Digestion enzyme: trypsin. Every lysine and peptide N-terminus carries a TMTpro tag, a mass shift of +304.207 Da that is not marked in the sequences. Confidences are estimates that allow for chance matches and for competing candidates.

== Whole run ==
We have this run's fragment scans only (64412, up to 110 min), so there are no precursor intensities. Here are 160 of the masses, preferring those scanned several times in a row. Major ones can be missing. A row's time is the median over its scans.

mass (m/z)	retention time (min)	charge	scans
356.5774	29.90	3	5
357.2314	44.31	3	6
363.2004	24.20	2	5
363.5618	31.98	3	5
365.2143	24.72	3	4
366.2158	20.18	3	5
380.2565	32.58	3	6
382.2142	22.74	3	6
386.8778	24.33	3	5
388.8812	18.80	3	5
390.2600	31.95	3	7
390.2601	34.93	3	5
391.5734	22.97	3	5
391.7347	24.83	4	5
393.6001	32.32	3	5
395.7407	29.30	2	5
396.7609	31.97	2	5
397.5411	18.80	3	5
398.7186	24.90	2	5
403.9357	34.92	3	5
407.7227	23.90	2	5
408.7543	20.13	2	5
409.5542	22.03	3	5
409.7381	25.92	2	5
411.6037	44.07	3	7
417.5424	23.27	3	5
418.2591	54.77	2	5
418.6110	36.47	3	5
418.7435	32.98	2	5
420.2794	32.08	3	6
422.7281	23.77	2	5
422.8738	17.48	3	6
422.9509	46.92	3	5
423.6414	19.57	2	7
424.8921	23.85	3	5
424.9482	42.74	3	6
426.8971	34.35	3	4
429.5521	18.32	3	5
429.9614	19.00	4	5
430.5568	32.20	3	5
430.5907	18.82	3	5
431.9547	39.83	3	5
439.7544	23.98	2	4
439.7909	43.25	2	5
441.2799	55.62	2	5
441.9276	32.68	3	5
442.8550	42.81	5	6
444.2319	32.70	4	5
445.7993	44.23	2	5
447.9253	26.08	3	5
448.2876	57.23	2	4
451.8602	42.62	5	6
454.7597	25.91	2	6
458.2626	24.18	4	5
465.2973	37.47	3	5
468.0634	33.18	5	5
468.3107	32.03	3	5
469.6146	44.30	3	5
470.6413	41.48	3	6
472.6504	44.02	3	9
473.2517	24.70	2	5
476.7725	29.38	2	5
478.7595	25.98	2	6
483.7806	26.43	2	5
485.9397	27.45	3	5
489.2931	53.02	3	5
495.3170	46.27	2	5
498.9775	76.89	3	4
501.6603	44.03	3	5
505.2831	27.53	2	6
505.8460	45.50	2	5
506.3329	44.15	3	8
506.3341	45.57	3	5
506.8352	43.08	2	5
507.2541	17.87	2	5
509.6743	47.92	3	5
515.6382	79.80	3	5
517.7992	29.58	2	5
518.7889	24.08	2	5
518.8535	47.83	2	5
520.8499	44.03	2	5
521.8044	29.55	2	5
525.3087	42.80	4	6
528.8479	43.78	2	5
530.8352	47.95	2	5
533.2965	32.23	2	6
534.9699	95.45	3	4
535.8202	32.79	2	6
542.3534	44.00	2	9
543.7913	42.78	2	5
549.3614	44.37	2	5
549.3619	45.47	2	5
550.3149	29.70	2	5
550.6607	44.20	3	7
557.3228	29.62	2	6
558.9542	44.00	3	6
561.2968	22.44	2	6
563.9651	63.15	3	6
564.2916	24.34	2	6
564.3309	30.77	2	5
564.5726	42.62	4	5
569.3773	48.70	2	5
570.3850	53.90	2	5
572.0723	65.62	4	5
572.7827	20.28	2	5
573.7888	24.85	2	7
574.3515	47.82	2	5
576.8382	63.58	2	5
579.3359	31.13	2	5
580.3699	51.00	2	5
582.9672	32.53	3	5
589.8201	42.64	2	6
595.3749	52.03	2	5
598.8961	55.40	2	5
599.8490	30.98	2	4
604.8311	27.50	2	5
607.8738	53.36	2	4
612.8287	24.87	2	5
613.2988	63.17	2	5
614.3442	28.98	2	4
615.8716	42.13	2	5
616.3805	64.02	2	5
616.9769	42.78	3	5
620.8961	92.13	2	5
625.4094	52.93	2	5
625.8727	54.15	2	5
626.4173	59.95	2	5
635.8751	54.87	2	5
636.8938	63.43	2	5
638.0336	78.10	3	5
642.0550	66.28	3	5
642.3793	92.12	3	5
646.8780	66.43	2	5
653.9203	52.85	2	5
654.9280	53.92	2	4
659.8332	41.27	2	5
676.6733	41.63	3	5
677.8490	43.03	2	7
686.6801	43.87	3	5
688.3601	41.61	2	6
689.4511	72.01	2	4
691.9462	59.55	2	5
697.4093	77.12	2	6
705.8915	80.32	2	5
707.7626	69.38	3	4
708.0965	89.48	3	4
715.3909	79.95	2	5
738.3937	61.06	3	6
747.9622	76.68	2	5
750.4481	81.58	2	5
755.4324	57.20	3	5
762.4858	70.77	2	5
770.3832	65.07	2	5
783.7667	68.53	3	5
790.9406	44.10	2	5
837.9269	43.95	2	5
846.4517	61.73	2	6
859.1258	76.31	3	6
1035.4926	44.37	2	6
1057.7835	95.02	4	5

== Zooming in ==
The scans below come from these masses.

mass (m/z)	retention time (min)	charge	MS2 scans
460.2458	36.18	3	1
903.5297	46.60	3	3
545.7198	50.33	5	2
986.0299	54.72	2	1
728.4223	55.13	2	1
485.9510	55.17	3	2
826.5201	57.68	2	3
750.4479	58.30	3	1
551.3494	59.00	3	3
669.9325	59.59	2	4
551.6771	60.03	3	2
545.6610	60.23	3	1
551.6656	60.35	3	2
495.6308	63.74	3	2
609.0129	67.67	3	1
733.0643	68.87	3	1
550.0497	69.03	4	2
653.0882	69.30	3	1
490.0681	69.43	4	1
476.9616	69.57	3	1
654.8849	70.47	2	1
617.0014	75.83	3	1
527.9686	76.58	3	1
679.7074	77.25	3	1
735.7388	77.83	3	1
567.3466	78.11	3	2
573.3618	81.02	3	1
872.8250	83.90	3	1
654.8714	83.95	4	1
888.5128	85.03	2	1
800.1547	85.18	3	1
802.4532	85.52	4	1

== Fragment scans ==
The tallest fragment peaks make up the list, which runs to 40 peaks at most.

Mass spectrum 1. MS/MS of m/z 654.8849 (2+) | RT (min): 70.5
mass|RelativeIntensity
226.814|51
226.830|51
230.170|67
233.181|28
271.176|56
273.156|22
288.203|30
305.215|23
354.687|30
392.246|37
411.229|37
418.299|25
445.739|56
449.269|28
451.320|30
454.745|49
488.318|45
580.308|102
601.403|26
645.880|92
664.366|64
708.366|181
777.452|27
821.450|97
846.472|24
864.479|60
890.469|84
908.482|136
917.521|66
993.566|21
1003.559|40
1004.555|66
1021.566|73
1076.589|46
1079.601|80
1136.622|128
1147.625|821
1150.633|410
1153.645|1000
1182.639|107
Top candidate: SGMQLSLLR
Conf.: secure, 99%
Ion assignments:
| m/z | ion |
|---|---|
| 271.176 | y2-NH3+ |
| 288.203 | y2+ |
| 305.215 | intact tag |
| 392.246 | b1+ |
| 449.269 | b2+ |
| 488.318 | y4+ |
| 580.308 | b3+ |
| 601.403 | y5+ |
| 645.880 | p-H2O++ |
| 708.366 | b4+ |
| 821.450 | b5+ |
| 890.469 | b6-H2O+ |
| 908.482 | b6+ |
| 917.521 | y8+ |
| 993.566 | a7+ |
| 1003.559 | b7-H2O+ |
| 1021.566 | b7+ |

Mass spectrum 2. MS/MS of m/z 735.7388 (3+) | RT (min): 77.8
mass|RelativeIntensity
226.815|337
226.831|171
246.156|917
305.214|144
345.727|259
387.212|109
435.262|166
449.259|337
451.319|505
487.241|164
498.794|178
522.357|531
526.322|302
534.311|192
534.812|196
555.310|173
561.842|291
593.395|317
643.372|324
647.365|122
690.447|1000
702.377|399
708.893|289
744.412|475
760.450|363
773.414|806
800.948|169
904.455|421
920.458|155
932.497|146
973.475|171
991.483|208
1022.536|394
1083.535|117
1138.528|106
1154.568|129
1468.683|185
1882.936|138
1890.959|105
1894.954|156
Top candidate: KANEAYMALIMDAR
Conf.: favoured, 65%
Alternative assignments: KANEAYMALLMDAR [outside chance, 35%]
Ion assignments for the first candidate:
| m/z | ion |
|---|---|
| 246.156 | y2+ |
| 305.214 | intact tag |
| 526.322 | b4++ |
| 561.842 | b5++ |
| 643.372 | b6++ |
| 708.893 | b7++ |
| 744.412 | b8++ |
| 800.948 | b9++ |
| 1083.535 | y9+ |
| 1154.568 | y10+ |
| 1468.683 | y13+ |
Looks chimeric with: SYFAMSM(ox)FETPAAK (3+), giving y1+ 451.319, y2+ 522.357, b2+ 555.310, y3+ 593.395, y4+ 690.447, b3+ 702.377, b4+ 773.414, b5+ 904.455, b6+ 991.483, b7+ 1138.528

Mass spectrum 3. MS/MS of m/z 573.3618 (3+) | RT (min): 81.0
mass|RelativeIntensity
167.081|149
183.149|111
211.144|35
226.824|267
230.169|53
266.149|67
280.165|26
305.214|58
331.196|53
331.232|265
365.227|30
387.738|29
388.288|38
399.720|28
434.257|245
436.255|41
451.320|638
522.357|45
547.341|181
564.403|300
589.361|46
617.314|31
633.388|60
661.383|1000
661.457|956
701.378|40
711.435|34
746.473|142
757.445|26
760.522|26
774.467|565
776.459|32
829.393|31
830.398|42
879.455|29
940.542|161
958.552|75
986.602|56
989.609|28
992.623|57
Top candidate: ELNLPSVPLK
Conf.: probable, 90%
Alternative assignments: ELNIPSVPLK [outside chance, 5%]
Ion assignments for the first candidate:
| m/z | ion |
|---|---|
| 183.149 | internal-LP-CO |
| 211.144 | internal-LP |
| 305.214 | intact tag |
| 331.232 | y3++ |
| 434.257 | b1+ |
| 451.320 | y1+ |
| 547.341 | b2+ |
| 564.403 | y2+ |
| 633.388 | a3+ |
| 661.383 | b3+ |
| 661.457 | y3+ |
| 746.473 | a4+ |
| 757.445 | b4-NH3+ |
| 760.522 | y4+ |
| 774.467 | b4+ |
| 940.542 | b6-H2O+ |
| 958.552 | b6+ |

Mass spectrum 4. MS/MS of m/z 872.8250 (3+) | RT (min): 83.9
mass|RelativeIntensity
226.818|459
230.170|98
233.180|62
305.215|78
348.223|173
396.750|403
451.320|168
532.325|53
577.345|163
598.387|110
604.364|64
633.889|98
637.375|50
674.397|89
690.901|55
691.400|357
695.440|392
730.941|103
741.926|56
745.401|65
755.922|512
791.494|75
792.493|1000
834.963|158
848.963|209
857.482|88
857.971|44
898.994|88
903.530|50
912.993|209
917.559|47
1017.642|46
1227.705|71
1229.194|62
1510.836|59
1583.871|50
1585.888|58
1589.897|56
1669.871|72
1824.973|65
Top candidate: WKTEIDEWQPPFK
Conf.: secure, 99%
Ion assignments:
| m/z | ion |
|---|---|
| 305.215 | intact tag |
| 348.223 | y3++ |
| 396.750 | y4++ |
| 451.320 | y1+ |
| 577.345 | b4++ |
| 598.387 | y2+ |
| 633.889 | b5++ |
| 691.400 | b6++ |
| 695.440 | y3+ |
| 755.922 | b7++ |
| 792.493 | y4+ |
| 848.963 | b8++ |
| 903.530 | y5-NH3+ |
| 912.993 | b9++ |
| 1510.836 | b7+ |
| 1824.973 | b9+ |

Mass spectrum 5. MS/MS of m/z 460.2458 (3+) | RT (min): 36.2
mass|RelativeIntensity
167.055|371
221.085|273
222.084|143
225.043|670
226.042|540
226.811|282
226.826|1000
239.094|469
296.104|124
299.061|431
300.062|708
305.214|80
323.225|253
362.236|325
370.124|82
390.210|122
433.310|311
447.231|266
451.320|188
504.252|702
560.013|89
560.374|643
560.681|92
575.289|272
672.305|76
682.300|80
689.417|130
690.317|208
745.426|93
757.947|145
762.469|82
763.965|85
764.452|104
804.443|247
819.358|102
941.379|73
Top candidate: GVVEDAGGTGGR
Conf.: secure, 99%
Ion assignments:
| m/z | ion |
|---|---|
| 305.214 | intact tag |
| 362.236 | b1+ |
| 390.210 | y4+ |
| 433.310 | a2+ |
| 447.231 | y5+ |
| 504.252 | y6+ |
| 560.374 | b3+ |
| 575.289 | y7+ |
| 672.305 | y8-H2O+ |
| 689.417 | b4+ |
| 690.317 | y8+ |
| 804.443 | b5+ |
| 819.358 | y9+ |

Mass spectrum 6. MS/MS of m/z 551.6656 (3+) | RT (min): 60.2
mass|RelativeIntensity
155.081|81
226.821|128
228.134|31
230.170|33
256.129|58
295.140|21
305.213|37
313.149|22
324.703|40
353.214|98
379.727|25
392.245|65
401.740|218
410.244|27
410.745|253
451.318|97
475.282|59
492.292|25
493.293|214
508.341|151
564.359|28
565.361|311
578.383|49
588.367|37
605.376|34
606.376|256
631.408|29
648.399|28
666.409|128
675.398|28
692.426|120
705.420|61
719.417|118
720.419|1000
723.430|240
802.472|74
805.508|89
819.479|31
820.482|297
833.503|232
Top candidate: STLNIPGTGGK
Conf.: secure, 99%
Ion assignments:
| m/z | ion |
|---|---|
| 155.081 | internal-PG |
| 228.134 | internal-LN |
| 256.129 | internal-PGT |
| 305.213 | intact tag |
| 313.149 | internal-PGTG |
| 324.703 | y4-H2O++ |
| 353.214 | y5-H2O++ |
| 392.245 | b1+ |
| 401.740 | y6-H2O++ |
| 410.745 | y6++ |
| 451.318 | y1+ |
| 475.282 | b2-H2O+ |
| 493.293 | b2+ |
| 508.341 | y2+ |
| 565.361 | y3+ |
| 578.383 | a3+ |
| 588.367 | b3-H2O+ |
| 606.376 | b3+ |
| 648.399 | y4-H2O+ |
| 666.409 | y4+ |
| 692.426 | a4+ |
| 705.420 | y5-H2O+ |
| 720.419 | b4+ |
| 723.430 | y5+ |
| 802.472 | y6-H2O+ |
| 805.508 | a5+ |
| 820.482 | y6+ |
| 833.503 | b5+ |

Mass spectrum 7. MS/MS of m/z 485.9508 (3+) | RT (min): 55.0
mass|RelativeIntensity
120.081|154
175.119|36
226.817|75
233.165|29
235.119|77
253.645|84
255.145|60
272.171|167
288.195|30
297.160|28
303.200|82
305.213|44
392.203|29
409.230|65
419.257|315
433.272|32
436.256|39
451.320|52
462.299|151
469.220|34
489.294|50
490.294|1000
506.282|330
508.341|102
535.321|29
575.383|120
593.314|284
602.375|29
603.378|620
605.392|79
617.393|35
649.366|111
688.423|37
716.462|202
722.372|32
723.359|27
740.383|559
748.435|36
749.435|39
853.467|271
Top candidate: NAIIFSPHPR
Conf.: secure, 99%
Ion assignments:
| m/z | ion |
|---|---|
| 120.081 | F immonium |
| 175.119 | y1+ |
| 235.119 | internal-PH |
| 253.645 | y4++ |
| 255.145 | y2-NH3+ |
| 272.171 | y2+ |
| 297.160 | y5++ |
| 305.213 | intact tag |
| 392.203 | y3-NH3+ |
| 409.230 | y3+ |
| 419.257 | b1+ |
| 462.299 | a2+ |
| 469.220 | internal-FSPH |
| 490.294 | b2+ |
| 506.282 | y4+ |
| 575.383 | a3+ |
| 593.314 | y5+ |
| 603.378 | b3+ |
| 716.462 | b4+ |
| 722.372 | y6-H2O+ |
| 723.359 | y6-NH3+ |
| 740.383 | y6+ |
| 853.467 | y7+ |

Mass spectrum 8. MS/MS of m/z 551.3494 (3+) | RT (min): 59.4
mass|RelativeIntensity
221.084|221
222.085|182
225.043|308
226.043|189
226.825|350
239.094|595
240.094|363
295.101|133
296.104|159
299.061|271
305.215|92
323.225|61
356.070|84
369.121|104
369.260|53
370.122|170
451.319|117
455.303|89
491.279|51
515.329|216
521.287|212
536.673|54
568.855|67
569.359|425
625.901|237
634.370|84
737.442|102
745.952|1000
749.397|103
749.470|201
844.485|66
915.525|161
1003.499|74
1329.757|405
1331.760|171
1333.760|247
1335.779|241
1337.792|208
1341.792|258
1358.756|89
Top candidate: KATVELLNR
Conf.: secure, 99%
Ion assignments:
| m/z | ion |
|---|---|
| 305.215 | intact tag |
| 369.260 | b1++ |
| 455.303 | b3++ |
| 515.329 | y4+ |
| 569.359 | b5++ |
| 625.901 | b6++ |
| 844.485 | y7+ |
| 915.525 | y8+ |

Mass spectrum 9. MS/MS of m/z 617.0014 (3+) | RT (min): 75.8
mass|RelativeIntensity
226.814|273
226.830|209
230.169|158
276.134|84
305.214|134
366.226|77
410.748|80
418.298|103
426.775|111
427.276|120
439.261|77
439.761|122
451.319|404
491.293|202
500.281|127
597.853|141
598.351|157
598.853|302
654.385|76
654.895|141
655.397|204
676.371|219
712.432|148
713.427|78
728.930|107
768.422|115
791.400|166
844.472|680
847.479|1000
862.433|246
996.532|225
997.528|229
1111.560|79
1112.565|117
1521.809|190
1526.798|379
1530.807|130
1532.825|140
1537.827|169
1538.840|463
Top candidate: WGQN(deam)AFQNFK
Conf.: secure, 98%
Ion assignments:
| m/z | ion |
|---|---|
| 305.214 | intact tag |
| 451.319 | y1+ |
| 491.293 | b1+ |
| 676.371 | b3+ |
| 712.432 | y3+ |
| 791.400 | b4+ |
| 862.433 | b5+ |

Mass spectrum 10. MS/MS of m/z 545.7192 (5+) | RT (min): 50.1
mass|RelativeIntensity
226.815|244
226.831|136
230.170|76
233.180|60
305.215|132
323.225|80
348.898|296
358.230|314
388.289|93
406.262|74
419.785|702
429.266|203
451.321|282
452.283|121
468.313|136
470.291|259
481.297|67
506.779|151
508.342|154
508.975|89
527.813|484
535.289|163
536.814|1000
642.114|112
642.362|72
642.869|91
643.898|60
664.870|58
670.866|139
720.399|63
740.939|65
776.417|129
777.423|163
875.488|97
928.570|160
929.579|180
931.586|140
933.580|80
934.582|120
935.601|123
Top candidate: TKPHVNVGTIGHVDH(ox)GK
Conf.: favoured, 75%
Ion assignments:
| m/z | ion |
|---|---|
| 305.215 | intact tag |
| 358.230 | b4+++ |
| 406.262 | b1+ |
| 419.785 | b2++ |
| 429.266 | b6+++ |
| 451.321 | y1+ |
| 468.313 | b3++ |
| 481.297 | b8+++ |
| 506.779 | y6++ |
| 508.342 | y2+ |
| 535.289 | y7++ |
| 670.866 | y10++ |
| 720.399 | y11++ |
| 776.417 | y4+ |
| 777.423 | y12++ |
| 875.488 | y5+ |

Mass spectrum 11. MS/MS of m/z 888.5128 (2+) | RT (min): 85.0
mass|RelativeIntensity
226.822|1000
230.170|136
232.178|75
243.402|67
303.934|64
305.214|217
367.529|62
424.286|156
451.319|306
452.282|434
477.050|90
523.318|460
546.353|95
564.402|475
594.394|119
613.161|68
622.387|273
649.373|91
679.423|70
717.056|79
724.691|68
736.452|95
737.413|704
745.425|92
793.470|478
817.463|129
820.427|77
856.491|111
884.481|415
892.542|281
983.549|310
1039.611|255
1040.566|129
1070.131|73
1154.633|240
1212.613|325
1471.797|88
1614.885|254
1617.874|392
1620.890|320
Top candidate: FAVDFVGGDLK
Conf.: secure, 99%
Ion assignments:
| m/z | ion |
|---|---|
| 305.214 | intact tag |
| 424.286 | a1+ |
| 451.319 | y1+ |
| 452.282 | b1+ |
| 523.318 | b2+ |
| 564.402 | y2+ |
| 594.394 | a3+ |
| 622.387 | b3+ |
| 679.423 | y3+ |
| 736.452 | y4+ |
| 737.413 | b4+ |
| 793.470 | y5+ |
| 856.491 | a5+ |
| 884.481 | b5+ |
| 892.542 | y6+ |
| 983.549 | b6+ |
| 1039.611 | y7+ |
| 1040.566 | b7+ |
| 1154.633 | y8+ |
| 1212.613 | b9+ |

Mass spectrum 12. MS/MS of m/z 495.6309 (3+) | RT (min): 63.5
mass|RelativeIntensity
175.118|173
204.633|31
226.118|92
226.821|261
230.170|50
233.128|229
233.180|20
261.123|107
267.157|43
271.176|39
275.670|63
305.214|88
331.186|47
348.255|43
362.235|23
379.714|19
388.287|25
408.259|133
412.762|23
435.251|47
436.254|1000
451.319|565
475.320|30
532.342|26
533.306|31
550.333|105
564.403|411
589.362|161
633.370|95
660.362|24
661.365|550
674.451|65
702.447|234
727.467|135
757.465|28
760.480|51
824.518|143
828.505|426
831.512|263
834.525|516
Top candidate: MPQPYIK
Conf.: secure, 99%
Ion assignments:
| m/z | ion |
|---|---|
| 226.118 | internal-PQ |
| 233.128 | internal-PY-CO |
| 261.123 | internal-PY |
| 305.214 | intact tag |
| 408.259 | a1+ |
| 412.762 | y4++ |
| 436.254 | b1+ |
| 451.319 | y1+ |
| 533.306 | b2+ |
| 564.403 | y2+ |
| 633.370 | a3+ |
| 661.365 | b3+ |
| 727.467 | y3+ |
| 824.518 | y4+ |

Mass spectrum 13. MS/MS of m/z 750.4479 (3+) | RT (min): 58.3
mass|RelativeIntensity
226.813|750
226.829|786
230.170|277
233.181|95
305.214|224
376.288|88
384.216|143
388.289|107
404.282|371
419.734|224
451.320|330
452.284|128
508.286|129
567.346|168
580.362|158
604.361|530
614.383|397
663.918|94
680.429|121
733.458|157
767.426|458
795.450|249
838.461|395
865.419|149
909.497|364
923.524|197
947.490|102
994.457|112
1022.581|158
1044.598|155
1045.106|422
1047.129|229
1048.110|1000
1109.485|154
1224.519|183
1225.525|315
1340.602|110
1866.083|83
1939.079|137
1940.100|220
Top candidate: VYIKDVQSQEK
Conf.: secure, 99%
Ion assignments:
| m/z | ion |
|---|---|
| 305.214 | intact tag |
| 376.288 | a1+ |
| 404.282 | b1+ |
| 451.320 | y1+ |
| 567.346 | b2+ |
| 580.362 | y2+ |
| 614.383 | b5++ |
| 663.918 | b6++ |
| 680.429 | b3+ |
| 795.450 | y4+ |
| 1022.581 | y6+ |

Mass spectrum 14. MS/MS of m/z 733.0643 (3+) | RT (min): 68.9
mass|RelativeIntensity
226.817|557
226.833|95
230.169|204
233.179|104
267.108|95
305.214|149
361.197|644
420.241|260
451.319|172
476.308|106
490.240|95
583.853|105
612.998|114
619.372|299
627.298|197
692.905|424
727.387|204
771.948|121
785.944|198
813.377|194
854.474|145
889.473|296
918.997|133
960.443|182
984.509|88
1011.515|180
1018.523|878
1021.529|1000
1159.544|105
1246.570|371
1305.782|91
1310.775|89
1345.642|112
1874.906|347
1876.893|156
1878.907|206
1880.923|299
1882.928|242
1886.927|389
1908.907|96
Top candidate: DKVSQAFWHEWR
Conf.: secure, 99%
Ion assignments:
| m/z | ion |
|---|---|
| 267.108 | internal-HE |
| 305.214 | intact tag |
| 361.197 | y2+ |
| 420.241 | b1+ |
| 476.308 | b3++ |
| 490.240 | y3+ |
| 583.853 | b5++ |
| 619.372 | b6++ |
| 627.298 | y4+ |
| 692.905 | b7++ |
| 727.387 | p-NH3+++ |
| 785.944 | b8++ |
| 813.377 | y5+ |
| 854.474 | b9++ |
| 889.473 | y11++ |
| 918.997 | b10++ |
| 960.443 | y6+ |
| 1159.544 | y8+ |
| 1246.570 | y9+ |
| 1345.642 | y10+ |

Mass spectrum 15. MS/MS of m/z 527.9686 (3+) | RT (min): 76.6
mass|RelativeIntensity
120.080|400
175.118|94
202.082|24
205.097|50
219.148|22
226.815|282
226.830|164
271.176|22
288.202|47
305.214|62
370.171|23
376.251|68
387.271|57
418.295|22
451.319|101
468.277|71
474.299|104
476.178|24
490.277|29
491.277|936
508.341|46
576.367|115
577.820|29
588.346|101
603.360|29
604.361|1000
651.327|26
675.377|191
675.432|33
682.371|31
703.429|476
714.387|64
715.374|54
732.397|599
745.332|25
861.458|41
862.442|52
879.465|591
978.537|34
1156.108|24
Top candidate: ADLVFGSNSVLR
Conf.: secure, 99%
Ion assignments:
| m/z | ion |
|---|---|
| 120.080 | F immonium |
| 175.118 | y1+ |
| 202.082 | internal-SN |
| 205.097 | internal-FG |
| 271.176 | y2-NH3+ |
| 288.202 | y2+ |
| 305.214 | intact tag |
| 376.251 | b1+ |
| 387.271 | y3+ |
| 474.299 | y4+ |
| 491.277 | b2+ |
| 576.367 | a3+ |
| 588.346 | y5+ |
| 604.361 | b3+ |
| 675.377 | y6+ |
| 675.432 | a4+ |
| 703.429 | b4+ |
| 714.387 | y7-H2O+ |
| 715.374 | y7-NH3+ |
| 732.397 | y7+ |
| 861.458 | y8-H2O+ |
| 862.442 | y8-NH3+ |
| 879.465 | y8+ |
| 978.537 | y9+ |

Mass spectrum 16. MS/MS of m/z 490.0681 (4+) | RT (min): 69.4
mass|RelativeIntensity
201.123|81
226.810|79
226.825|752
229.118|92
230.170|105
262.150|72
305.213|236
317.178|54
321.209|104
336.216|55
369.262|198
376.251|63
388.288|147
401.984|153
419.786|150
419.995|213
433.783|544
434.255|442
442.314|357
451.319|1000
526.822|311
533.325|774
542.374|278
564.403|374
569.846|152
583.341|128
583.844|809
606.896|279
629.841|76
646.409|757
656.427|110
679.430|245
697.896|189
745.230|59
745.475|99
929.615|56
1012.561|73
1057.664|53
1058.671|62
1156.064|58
Top candidate: EVLVESLKK
Conf.: secure, 99%
Ion assignments:
| m/z | ion |
|---|---|
| 201.123 | internal-SL |
| 229.118 | internal-VE |
| 305.213 | intact tag |
| 434.255 | b1+ |
| 442.314 | y2++ |
| 451.319 | y1+ |
| 533.325 | b2+ |
| 542.374 | y4++ |
| 606.896 | y5++ |
| 646.409 | b3+ |
| 656.427 | y6++ |
| 745.475 | b4+ |

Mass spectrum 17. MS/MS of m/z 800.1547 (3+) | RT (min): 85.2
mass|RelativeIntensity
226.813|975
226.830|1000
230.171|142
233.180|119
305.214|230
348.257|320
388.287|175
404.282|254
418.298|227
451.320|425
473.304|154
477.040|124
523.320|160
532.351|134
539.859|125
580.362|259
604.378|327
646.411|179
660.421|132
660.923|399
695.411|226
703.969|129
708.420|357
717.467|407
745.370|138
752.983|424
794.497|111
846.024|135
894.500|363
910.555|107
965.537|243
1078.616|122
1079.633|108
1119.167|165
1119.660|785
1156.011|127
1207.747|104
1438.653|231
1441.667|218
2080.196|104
Top candidate: VLEKELLAWQEK
Conf.: secure, 99%
Ion assignments:
| m/z | ion |
|---|---|
| 305.214 | intact tag |
| 404.282 | b1+ |
| 451.320 | y1+ |
| 539.859 | b4++ |
| 580.362 | y2+ |
| 604.378 | b5++ |
| 646.411 | b3+ |
| 660.923 | b6++ |
| 708.420 | y3+ |
| 717.467 | b7++ |
| 752.983 | b8++ |
| 846.024 | b9++ |
| 894.500 | y4+ |
| 965.537 | y5+ |
| 1078.616 | y6+ |
| 1207.747 | b5+ |

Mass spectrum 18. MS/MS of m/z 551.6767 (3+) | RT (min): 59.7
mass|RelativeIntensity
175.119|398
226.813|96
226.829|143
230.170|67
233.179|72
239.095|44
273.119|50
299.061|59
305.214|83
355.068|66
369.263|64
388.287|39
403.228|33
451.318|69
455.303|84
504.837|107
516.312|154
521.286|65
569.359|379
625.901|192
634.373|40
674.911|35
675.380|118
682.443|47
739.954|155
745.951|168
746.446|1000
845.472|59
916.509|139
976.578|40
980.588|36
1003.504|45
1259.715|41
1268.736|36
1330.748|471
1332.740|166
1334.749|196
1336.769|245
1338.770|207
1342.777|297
Against scan 8, this peptide measures about 0.98 Da heavier. The peaks in common include that scan's b1++, b3++, b5++ and b6++. Shifted by that mass: scan 8's y4+ to 516.312, y7+ to 845.472, y8+ to 916.509.
Top candidate: KATVELLN(deam)R
Conf.: secure, 99%
Ion assignments:
| m/z | ion |
|---|---|
| 175.119 | y1+ |
| 273.119 | y2-NH3+ |
| 305.214 | intact tag |
| 369.263 | b1++ |
| 403.228 | y3+ |
| 455.303 | b3++ |
| 504.837 | b4++ |
| 516.312 | y4+ |
| 569.359 | b5++ |
| 625.901 | b6++ |
| 682.443 | b7++ |
| 739.954 | b8++ |
| 845.472 | y7+ |
| 916.509 | y8+ |

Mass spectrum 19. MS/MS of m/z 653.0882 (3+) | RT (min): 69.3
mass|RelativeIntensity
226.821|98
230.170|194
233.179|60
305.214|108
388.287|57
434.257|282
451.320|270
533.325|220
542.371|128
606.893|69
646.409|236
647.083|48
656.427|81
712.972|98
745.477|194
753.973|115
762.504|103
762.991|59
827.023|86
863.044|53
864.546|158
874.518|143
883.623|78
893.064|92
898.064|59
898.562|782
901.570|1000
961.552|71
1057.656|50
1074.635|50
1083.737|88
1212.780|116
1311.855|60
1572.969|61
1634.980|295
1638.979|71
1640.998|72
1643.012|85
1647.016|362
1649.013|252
The same neutral mass as scan 16, in a different charge state and at about the same time. Shared peaks include scan 16's b1+, b2+, b3+, b4+, y1+, y4++, y5++ and y6++.
Top candidate: EVLVESLKK
Conf.: secure, 99%
Ion assignments:
| m/z | ion |
|---|---|
| 305.214 | intact tag |
| 434.257 | b1+ |
| 451.320 | y1+ |
| 533.325 | b2+ |
| 542.371 | y4++ |
| 606.893 | y5++ |
| 646.409 | b3+ |
| 647.083 | p-H2O+++ |
| 656.427 | y6++ |
| 712.972 | y7++ |
| 745.477 | b4+ |
| 753.973 | b8++ |
| 762.504 | y8++ |
| 874.518 | b5+ |
| 883.623 | y2+ |
| 961.552 | b6+ |
| 1074.635 | b7+ |
| 1083.737 | y4+ |
| 1212.780 | y5+ |
| 1311.855 | y6+ |

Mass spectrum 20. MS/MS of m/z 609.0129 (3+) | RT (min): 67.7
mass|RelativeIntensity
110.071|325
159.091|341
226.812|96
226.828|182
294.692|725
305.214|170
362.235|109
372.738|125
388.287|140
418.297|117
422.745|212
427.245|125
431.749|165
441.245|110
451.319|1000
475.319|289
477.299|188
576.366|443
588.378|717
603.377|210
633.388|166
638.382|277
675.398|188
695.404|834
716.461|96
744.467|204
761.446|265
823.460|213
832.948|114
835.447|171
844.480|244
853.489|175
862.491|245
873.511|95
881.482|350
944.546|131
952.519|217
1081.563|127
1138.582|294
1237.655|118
Top candidate: GLYGWAEGVHK
Conf.: secure, 99%
Ion assignments:
| m/z | ion |
|---|---|
| 110.071 | H immonium |
| 159.091 | W immonium |
| 294.692 | y2++ |
| 305.214 | intact tag |
| 362.235 | b1+ |
| 372.738 | y4++ |
| 451.319 | y1+ |
| 475.319 | b2+ |
| 588.378 | y2+ |
| 638.382 | b3+ |
| 695.404 | b4+ |
| 744.467 | y4+ |
| 853.489 | a5+ |
| 873.511 | y5+ |
| 881.482 | b5+ |
| 944.546 | y6+ |
| 952.519 | b6+ |
| 1081.563 | b7+ |
| 1138.582 | b8+ |
| 1237.655 | b9+ |

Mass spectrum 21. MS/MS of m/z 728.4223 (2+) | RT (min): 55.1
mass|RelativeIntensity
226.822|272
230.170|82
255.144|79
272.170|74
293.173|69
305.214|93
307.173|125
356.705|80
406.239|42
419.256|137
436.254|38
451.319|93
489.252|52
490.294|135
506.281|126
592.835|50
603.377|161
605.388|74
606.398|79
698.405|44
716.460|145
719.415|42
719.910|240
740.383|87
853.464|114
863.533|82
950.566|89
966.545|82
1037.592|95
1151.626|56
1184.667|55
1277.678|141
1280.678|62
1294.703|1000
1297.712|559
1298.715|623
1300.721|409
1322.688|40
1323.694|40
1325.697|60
The same neutral mass as scan 7, in a different charge state and at about the same time. Shared peaks include scan 7's b1+, b2+, b3+, b4+, y2+, y4+, y6+ and y7+.
Top candidate: NAIIFSPHPR
Conf.: secure, 99%
Ion assignments:
| m/z | ion |
|---|---|
| 255.144 | y2-NH3+ |
| 272.170 | y2+ |
| 305.214 | intact tag |
| 419.256 | b1+ |
| 489.252 | y4-NH3+ |
| 490.294 | b2+ |
| 506.281 | y4+ |
| 592.835 | b8++ |
| 603.377 | b3+ |
| 716.460 | b4+ |
| 719.415 | p-H2O++ |
| 719.910 | p-NH3++ |
| 740.383 | y6+ |
| 853.464 | y7+ |
| 863.533 | b5+ |
| 950.566 | b6+ |
| 966.545 | y8+ |
| 1037.592 | y9+ |
| 1184.667 | b8+ |

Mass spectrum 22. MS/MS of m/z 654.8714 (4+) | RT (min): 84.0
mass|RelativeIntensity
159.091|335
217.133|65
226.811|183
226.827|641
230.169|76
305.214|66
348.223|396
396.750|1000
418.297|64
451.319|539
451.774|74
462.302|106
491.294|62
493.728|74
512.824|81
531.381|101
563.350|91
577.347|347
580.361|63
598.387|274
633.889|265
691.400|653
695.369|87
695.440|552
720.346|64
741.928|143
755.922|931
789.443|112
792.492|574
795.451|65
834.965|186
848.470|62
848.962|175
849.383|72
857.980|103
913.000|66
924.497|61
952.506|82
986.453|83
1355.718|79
Same neutral mass as scan 4, in a different charge state and at about the same time. Recurring here: that scan's b8++, b9++, y1+, y2+, y3+, y3++, y4+ and y4++.
Top candidate: WKTEIDEWQPPFK
Conf.: secure, 99%
Ion assignments:
| m/z | ion |
|---|---|
| 159.091 | W immonium |
| 305.214 | intact tag |
| 348.223 | y3++ |
| 396.750 | y4++ |
| 451.319 | y1+ |
| 462.302 | b2++ |
| 491.294 | b1+ |
| 512.824 | b3++ |
| 577.347 | b4++ |
| 598.387 | y2+ |
| 633.889 | b5++ |
| 691.400 | b6++ |
| 695.440 | y3+ |
| 755.922 | b7++ |
| 792.492 | y4+ |
| 848.962 | b8++ |
| 913.000 | b9++ |
| 952.506 | b10-H2O++ |

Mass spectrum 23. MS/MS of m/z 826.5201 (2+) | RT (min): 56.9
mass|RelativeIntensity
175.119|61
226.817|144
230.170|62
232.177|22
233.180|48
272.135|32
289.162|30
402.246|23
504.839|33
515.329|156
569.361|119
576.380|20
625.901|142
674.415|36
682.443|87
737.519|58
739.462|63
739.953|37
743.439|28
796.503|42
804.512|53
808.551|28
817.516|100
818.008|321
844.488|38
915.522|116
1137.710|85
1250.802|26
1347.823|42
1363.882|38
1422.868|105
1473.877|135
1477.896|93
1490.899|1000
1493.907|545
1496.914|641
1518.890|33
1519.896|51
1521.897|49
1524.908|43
Same neutral mass as scan 8, in a different charge state, but 2 min earlier. The peaks in common include that scan's b5++, b6++, y4+, y7+ and y8+.
Top candidate: KATVELLNR
Conf.: secure, 99%
Ion assignments:
| m/z | ion |
|---|---|
| 175.119 | y1+ |
| 272.135 | y2-NH3+ |
| 289.162 | y2+ |
| 402.246 | y3+ |
| 504.839 | b4++ |
| 515.329 | y4+ |
| 569.361 | b5++ |
| 625.901 | b6++ |
| 682.443 | b7++ |
| 737.519 | b1+ |
| 739.462 | b8++ |
| 743.439 | y6+ |
| 808.551 | b2+ |
| 817.516 | p-H2O++ |
| 818.008 | p-NH3++ |
| 844.488 | y7+ |
| 915.522 | y8+ |
| 1137.710 | b5+ |
| 1250.802 | b6+ |
| 1363.882 | b7+ |

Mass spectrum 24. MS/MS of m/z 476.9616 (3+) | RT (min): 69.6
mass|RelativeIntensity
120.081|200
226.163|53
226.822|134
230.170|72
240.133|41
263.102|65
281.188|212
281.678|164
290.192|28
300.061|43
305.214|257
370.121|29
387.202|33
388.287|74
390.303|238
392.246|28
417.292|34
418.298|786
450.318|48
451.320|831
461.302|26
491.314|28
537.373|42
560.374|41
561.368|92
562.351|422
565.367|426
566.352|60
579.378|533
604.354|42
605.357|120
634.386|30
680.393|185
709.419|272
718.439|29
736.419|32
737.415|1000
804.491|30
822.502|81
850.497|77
Top candidate: IFN(deam)GIQK
Conf.: secure, 98%
Ion assignments:
| m/z | ion |
|---|---|
| 120.081 | F immonium |
| 226.163 | y1++ |
| 263.102 | internal-FN(deam) |
| 281.678 | y2-NH3++ |
| 290.192 | y2++ |
| 305.214 | intact tag |
| 390.303 | a1+ |
| 418.298 | b1+ |
| 451.320 | y1+ |
| 537.373 | a2+ |
| 561.368 | y2-H2O+ |
| 562.351 | y2-NH3+ |
| 565.367 | b2+ |
| 579.378 | y2+ |
| 680.393 | b3+ |
| 709.419 | a4+ |
| 737.415 | b4+ |
| 822.502 | a5+ |
| 850.497 | b5+ |

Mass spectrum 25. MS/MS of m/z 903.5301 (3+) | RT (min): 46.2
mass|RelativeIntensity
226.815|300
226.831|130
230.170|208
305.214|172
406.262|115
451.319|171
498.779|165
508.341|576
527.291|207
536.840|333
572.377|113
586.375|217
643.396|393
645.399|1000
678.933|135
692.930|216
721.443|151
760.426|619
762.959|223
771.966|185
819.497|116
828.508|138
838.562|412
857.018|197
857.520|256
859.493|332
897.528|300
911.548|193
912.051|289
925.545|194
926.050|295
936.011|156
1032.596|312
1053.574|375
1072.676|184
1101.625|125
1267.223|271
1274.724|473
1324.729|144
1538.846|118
Top candidate: TKPHVNVGTIGHVDHGK
Conf.: secure, 99%
Ion assignments:
| m/z | ion |
|---|---|
| 305.214 | intact tag |
| 406.262 | b1+ |
| 451.319 | y1+ |
| 498.779 | y6++ |
| 508.341 | y2+ |
| 527.291 | y7++ |
| 536.840 | b4++ |
| 586.375 | b5++ |
| 643.396 | b6++ |
| 645.399 | y3+ |
| 692.930 | b7++ |
| 721.443 | b8++ |
| 760.426 | y4+ |
| 762.959 | b9-H2O++ |
| 771.966 | b9++ |
| 819.497 | b10-H2O++ |
| 828.508 | b10++ |
| 838.562 | b2+ |
| 857.018 | b11++ |
| 857.520 | b11++ 13C |
| 859.493 | y5+ |
| 897.528 | p-H2O+++ |
| 925.545 | b12++ |
| 926.050 | b12++ 13C |
| 936.011 | y15++ |
| 1032.596 | b14++ |
| 1053.574 | y7+ |
| 1072.676 | b4+ |
| 1324.729 | y10+ |

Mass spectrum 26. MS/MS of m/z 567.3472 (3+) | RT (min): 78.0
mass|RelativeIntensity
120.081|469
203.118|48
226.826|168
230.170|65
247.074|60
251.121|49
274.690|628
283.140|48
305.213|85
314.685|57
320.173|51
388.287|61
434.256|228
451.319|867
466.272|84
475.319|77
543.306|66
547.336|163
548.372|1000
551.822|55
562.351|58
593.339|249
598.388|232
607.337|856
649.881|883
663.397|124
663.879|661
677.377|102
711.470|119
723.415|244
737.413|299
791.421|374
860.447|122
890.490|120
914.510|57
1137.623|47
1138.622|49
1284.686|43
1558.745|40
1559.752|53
Top candidate: GLSDNVVIFK
Conf.: secure, 99%
Ion assignments:
| m/z | ion |
|---|---|
| 120.081 | F immonium |
| 305.213 | intact tag |
| 451.319 | y1+ |
| 475.319 | b2+ |
| 562.351 | b3+ |
| 598.388 | y2+ |
| 677.377 | b4+ |
| 711.470 | y3+ |
| 791.421 | b5+ |
| 890.490 | b6+ |

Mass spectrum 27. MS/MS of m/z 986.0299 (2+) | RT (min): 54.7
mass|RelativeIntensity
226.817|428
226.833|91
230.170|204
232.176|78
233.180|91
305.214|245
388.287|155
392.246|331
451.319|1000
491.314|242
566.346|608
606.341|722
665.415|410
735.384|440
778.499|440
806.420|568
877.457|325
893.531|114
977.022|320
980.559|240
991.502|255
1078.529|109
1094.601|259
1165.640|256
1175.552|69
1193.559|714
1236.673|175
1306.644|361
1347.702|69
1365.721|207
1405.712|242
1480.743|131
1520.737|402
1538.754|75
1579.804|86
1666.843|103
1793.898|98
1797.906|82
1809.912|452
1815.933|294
Top candidate: SVDEAANSDIVDK
Conf.: secure, 99%
Ion assignments:
| m/z | ion |
|---|---|
| 305.214 | intact tag |
| 392.246 | b1+ |
| 451.319 | y1+ |
| 491.314 | b2+ |
| 566.346 | y2+ |
| 606.341 | b3+ |
| 665.415 | y3+ |
| 735.384 | b4+ |
| 778.499 | y4+ |
| 806.420 | b5+ |
| 877.457 | b6+ |
| 893.531 | y5+ |
| 977.022 | p-H2O++ |
| 980.559 | y6+ |
| 991.502 | b7+ |
| 1078.529 | b8+ |
| 1094.601 | y7+ |
| 1165.640 | y8+ |
| 1175.552 | b9-H2O+ |
| 1193.559 | b9+ |
| 1236.673 | y9+ |
| 1306.644 | b10+ |
| 1347.702 | y10-H2O+ |
| 1365.721 | y10+ |
| 1405.712 | b11+ |
| 1480.743 | y11+ |
| 1520.737 | b12+ |
| 1579.804 | y12+ |

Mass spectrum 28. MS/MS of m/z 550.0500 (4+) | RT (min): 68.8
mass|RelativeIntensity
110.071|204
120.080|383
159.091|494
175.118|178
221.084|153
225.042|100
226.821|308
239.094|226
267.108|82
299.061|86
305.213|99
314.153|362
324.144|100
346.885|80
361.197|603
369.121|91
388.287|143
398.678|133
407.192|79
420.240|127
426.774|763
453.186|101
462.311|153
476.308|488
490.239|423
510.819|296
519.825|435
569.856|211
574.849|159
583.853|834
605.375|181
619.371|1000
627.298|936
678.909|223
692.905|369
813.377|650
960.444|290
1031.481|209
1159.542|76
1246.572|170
Same neutral mass as scan 14, at another charge and at about the same time. The peaks in common include that scan's b7++, y2+, y3+, y4+, y5+, y6+, y8+ and y9+.
Top candidate: DKVSQAFWHEWR
Conf.: secure, 99%
Ion assignments:
| m/z | ion |
|---|---|
| 110.071 | H immonium |
| 120.080 | F immonium |
| 159.091 | W immonium |
| 175.118 | y1+ |
| 267.108 | internal-HE |
| 305.213 | intact tag |
| 314.153 | y4++ |
| 324.144 | internal-WH |
| 361.197 | y2+ |
| 398.678 | y5-NH3++ |
| 407.192 | y5++ |
| 420.240 | b1+ |
| 426.774 | b2++ |
| 453.186 | internal-WHE |
| 476.308 | b3++ |
| 490.239 | y3+ |
| 510.819 | b4-H2O++ |
| 519.825 | b4++ |
| 574.849 | b5-H2O++ |
| 583.853 | b5++ |
| 619.371 | b6++ |
| 627.298 | y4+ |
| 692.905 | b7++ |
| 813.377 | y5+ |
| 960.444 | y6+ |
| 1031.481 | y7+ |
| 1159.542 | y8+ |
| 1246.572 | y9+ |

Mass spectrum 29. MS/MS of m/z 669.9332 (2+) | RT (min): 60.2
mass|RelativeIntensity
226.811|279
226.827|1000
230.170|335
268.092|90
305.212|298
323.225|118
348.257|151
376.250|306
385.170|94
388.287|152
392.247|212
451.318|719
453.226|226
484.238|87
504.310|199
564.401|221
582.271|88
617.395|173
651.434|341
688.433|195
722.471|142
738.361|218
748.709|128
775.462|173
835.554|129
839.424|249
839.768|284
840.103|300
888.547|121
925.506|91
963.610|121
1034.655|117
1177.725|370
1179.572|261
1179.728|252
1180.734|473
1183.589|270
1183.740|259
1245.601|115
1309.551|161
Top candidate: AQLASLK
Conf.: secure, 99%
Ion assignments:
| m/z | ion |
|---|---|
| 305.212 | intact tag |
| 348.257 | a1+ |
| 376.250 | b1+ |
| 451.318 | y1+ |
| 504.310 | b2+ |
| 564.401 | y2+ |
| 617.395 | b3+ |
| 651.434 | y3+ |
| 688.433 | b4+ |
| 722.471 | y4+ |
| 775.462 | b5+ |
| 835.554 | y5+ |
| 888.547 | b6+ |
| 963.610 | y6+ |

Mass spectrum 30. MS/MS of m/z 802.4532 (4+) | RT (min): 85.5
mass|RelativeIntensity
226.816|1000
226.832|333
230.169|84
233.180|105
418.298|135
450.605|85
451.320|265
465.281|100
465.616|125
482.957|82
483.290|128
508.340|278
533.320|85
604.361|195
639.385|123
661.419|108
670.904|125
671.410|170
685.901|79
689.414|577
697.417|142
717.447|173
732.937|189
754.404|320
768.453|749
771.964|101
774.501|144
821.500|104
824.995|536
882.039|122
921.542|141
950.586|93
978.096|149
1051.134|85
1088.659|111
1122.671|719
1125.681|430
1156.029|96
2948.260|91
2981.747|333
Top candidate: LKEAQNTAALLTTFNEVDMGK
Conf.: probable, 90%
Ion assignments:
| m/z | ion |
|---|---|
| 418.298 | b1+ |
| 451.320 | y1+ |
| 508.340 | y2+ |
| 639.385 | y3+ |
| 697.417 | b7++ |
| 732.937 | b8++ |
| 754.404 | y4+ |
| 768.453 | b9++ |
| 824.995 | b10++ |

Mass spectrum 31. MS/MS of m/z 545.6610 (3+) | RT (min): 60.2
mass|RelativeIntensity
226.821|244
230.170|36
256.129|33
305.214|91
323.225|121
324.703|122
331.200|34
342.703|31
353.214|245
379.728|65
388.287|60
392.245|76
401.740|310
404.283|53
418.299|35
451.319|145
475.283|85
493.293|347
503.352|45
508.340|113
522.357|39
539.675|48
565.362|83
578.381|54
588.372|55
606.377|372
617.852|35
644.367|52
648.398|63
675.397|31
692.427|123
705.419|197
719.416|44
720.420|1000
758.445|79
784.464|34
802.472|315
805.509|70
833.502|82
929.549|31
Compared with scan 6, the neutral mass is about 18.01 Da lighter. The peaks in common include that scan's b1+, b2+, b3+, b4+, b5+, y1+, y2+ and y3+. Moved by the same mass, divided by the ion's charge: that scan's y4+ to 648.398, y5+ to 705.419, y6+ to 802.472, y6++ to 401.740.
Top candidate: STLNIPGT(-h2o)GGK
Conf.: probable, 90%
Ion assignments:
| m/z | ion |
|---|---|
| 305.214 | intact tag |
| 324.703 | y4++ |
| 353.214 | y5++ |
| 392.245 | b1+ |
| 401.740 | y6++ |
| 451.319 | y1+ |
| 475.283 | b2-H2O+ |
| 493.293 | b2+ |
| 508.340 | y2+ |
| 565.362 | y3+ |
| 578.381 | a3+ |
| 588.372 | b3-H2O+ |
| 606.377 | b3+ |
| 648.398 | y4+ |
| 692.427 | a4+ |
| 705.419 | y5+ |
| 720.420 | b4+ |
| 784.464 | y6-H2O+ |
| 802.472 | y6+ |
| 805.509 | a5+ |
| 833.502 | b5+ |

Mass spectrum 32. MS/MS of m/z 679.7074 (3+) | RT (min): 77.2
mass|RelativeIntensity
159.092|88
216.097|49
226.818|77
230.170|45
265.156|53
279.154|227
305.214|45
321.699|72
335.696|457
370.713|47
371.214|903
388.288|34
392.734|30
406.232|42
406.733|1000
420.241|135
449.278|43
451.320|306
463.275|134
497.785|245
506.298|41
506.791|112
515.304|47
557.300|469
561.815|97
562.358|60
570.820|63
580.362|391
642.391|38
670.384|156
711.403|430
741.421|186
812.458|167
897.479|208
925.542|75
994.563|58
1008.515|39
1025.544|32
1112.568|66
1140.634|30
Top candidate: DHLAALSQWMEK
Conf.: secure, 99%
Ion assignments:
| m/z | ion |
|---|---|
| 159.092 | W immonium |
| 216.097 | internal-SQ |
| 279.154 | b2++ |
| 305.214 | intact tag |
| 335.696 | b3++ |
| 371.214 | b4++ |
| 406.733 | b5++ |
| 420.241 | b1+ |
| 451.320 | y1+ |
| 463.275 | b6++ |
| 497.785 | b7-H2O++ |
| 506.791 | b7++ |
| 557.300 | b2+ |
| 561.815 | b8-H2O++ |
| 562.358 | y2-H2O+ |
| 570.820 | b8++ |
| 580.362 | y2+ |
| 642.391 | a3+ |
| 670.384 | b3+ |
| 711.403 | y3+ |
| 741.421 | b4+ |
| 812.458 | b5+ |
| 897.479 | y4+ |
| 925.542 | b6+ |
| 994.563 | b7-H2O+ |
| 1008.515 | y5-NH3+ |
| 1025.544 | y5+ |
| 1112.568 | y6+ |
| 1140.634 | b8+ |

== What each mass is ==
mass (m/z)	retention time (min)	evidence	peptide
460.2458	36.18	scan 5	GVVEDAGGTGGR
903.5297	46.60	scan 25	TKPHVNVGTIGHVDHGK
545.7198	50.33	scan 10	TKPHVNVGTIGHVDH(ox)GK (uncertain)
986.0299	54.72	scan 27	SVDEAANSDIVDK
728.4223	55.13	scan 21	NAIIFSPHPR
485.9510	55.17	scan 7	NAIIFSPHPR
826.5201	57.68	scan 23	KATVELLNR
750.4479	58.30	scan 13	VYIKDVQSQEK
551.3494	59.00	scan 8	KATVELLNR
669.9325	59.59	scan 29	AQLASLK
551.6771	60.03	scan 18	KATVELLN(deam)R
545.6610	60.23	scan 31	STLNIPGT(-h2o)GGK
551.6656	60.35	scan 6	STLNIPGTGGK
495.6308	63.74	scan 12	MPQPYIK
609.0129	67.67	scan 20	GLYGWAEGVHK
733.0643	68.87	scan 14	DKVSQAFWHEWR
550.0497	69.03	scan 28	DKVSQAFWHEWR
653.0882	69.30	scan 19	EVLVESLKK
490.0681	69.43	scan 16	EVLVESLKK
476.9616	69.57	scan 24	IFN(deam)GIQK
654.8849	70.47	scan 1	SGMQLSLLR
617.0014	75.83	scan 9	WGQN(deam)AFQNFK
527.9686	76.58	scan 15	ADLVFGSNSVLR
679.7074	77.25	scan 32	DHLAALSQWMEK
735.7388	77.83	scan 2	KANEAYMALIMDAR (I or L uncertain)
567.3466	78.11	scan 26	GLSDNVVIFK
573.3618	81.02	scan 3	ELNLPSVPLK
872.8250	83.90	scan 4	WKTEIDEWQPPFK
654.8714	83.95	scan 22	WKTEIDEWQPPFK
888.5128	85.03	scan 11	FAVDFVGGDLK
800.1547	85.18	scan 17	VLEKELLAWQEK
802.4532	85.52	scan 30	LKEAQNTAALLTTFNEVDMGK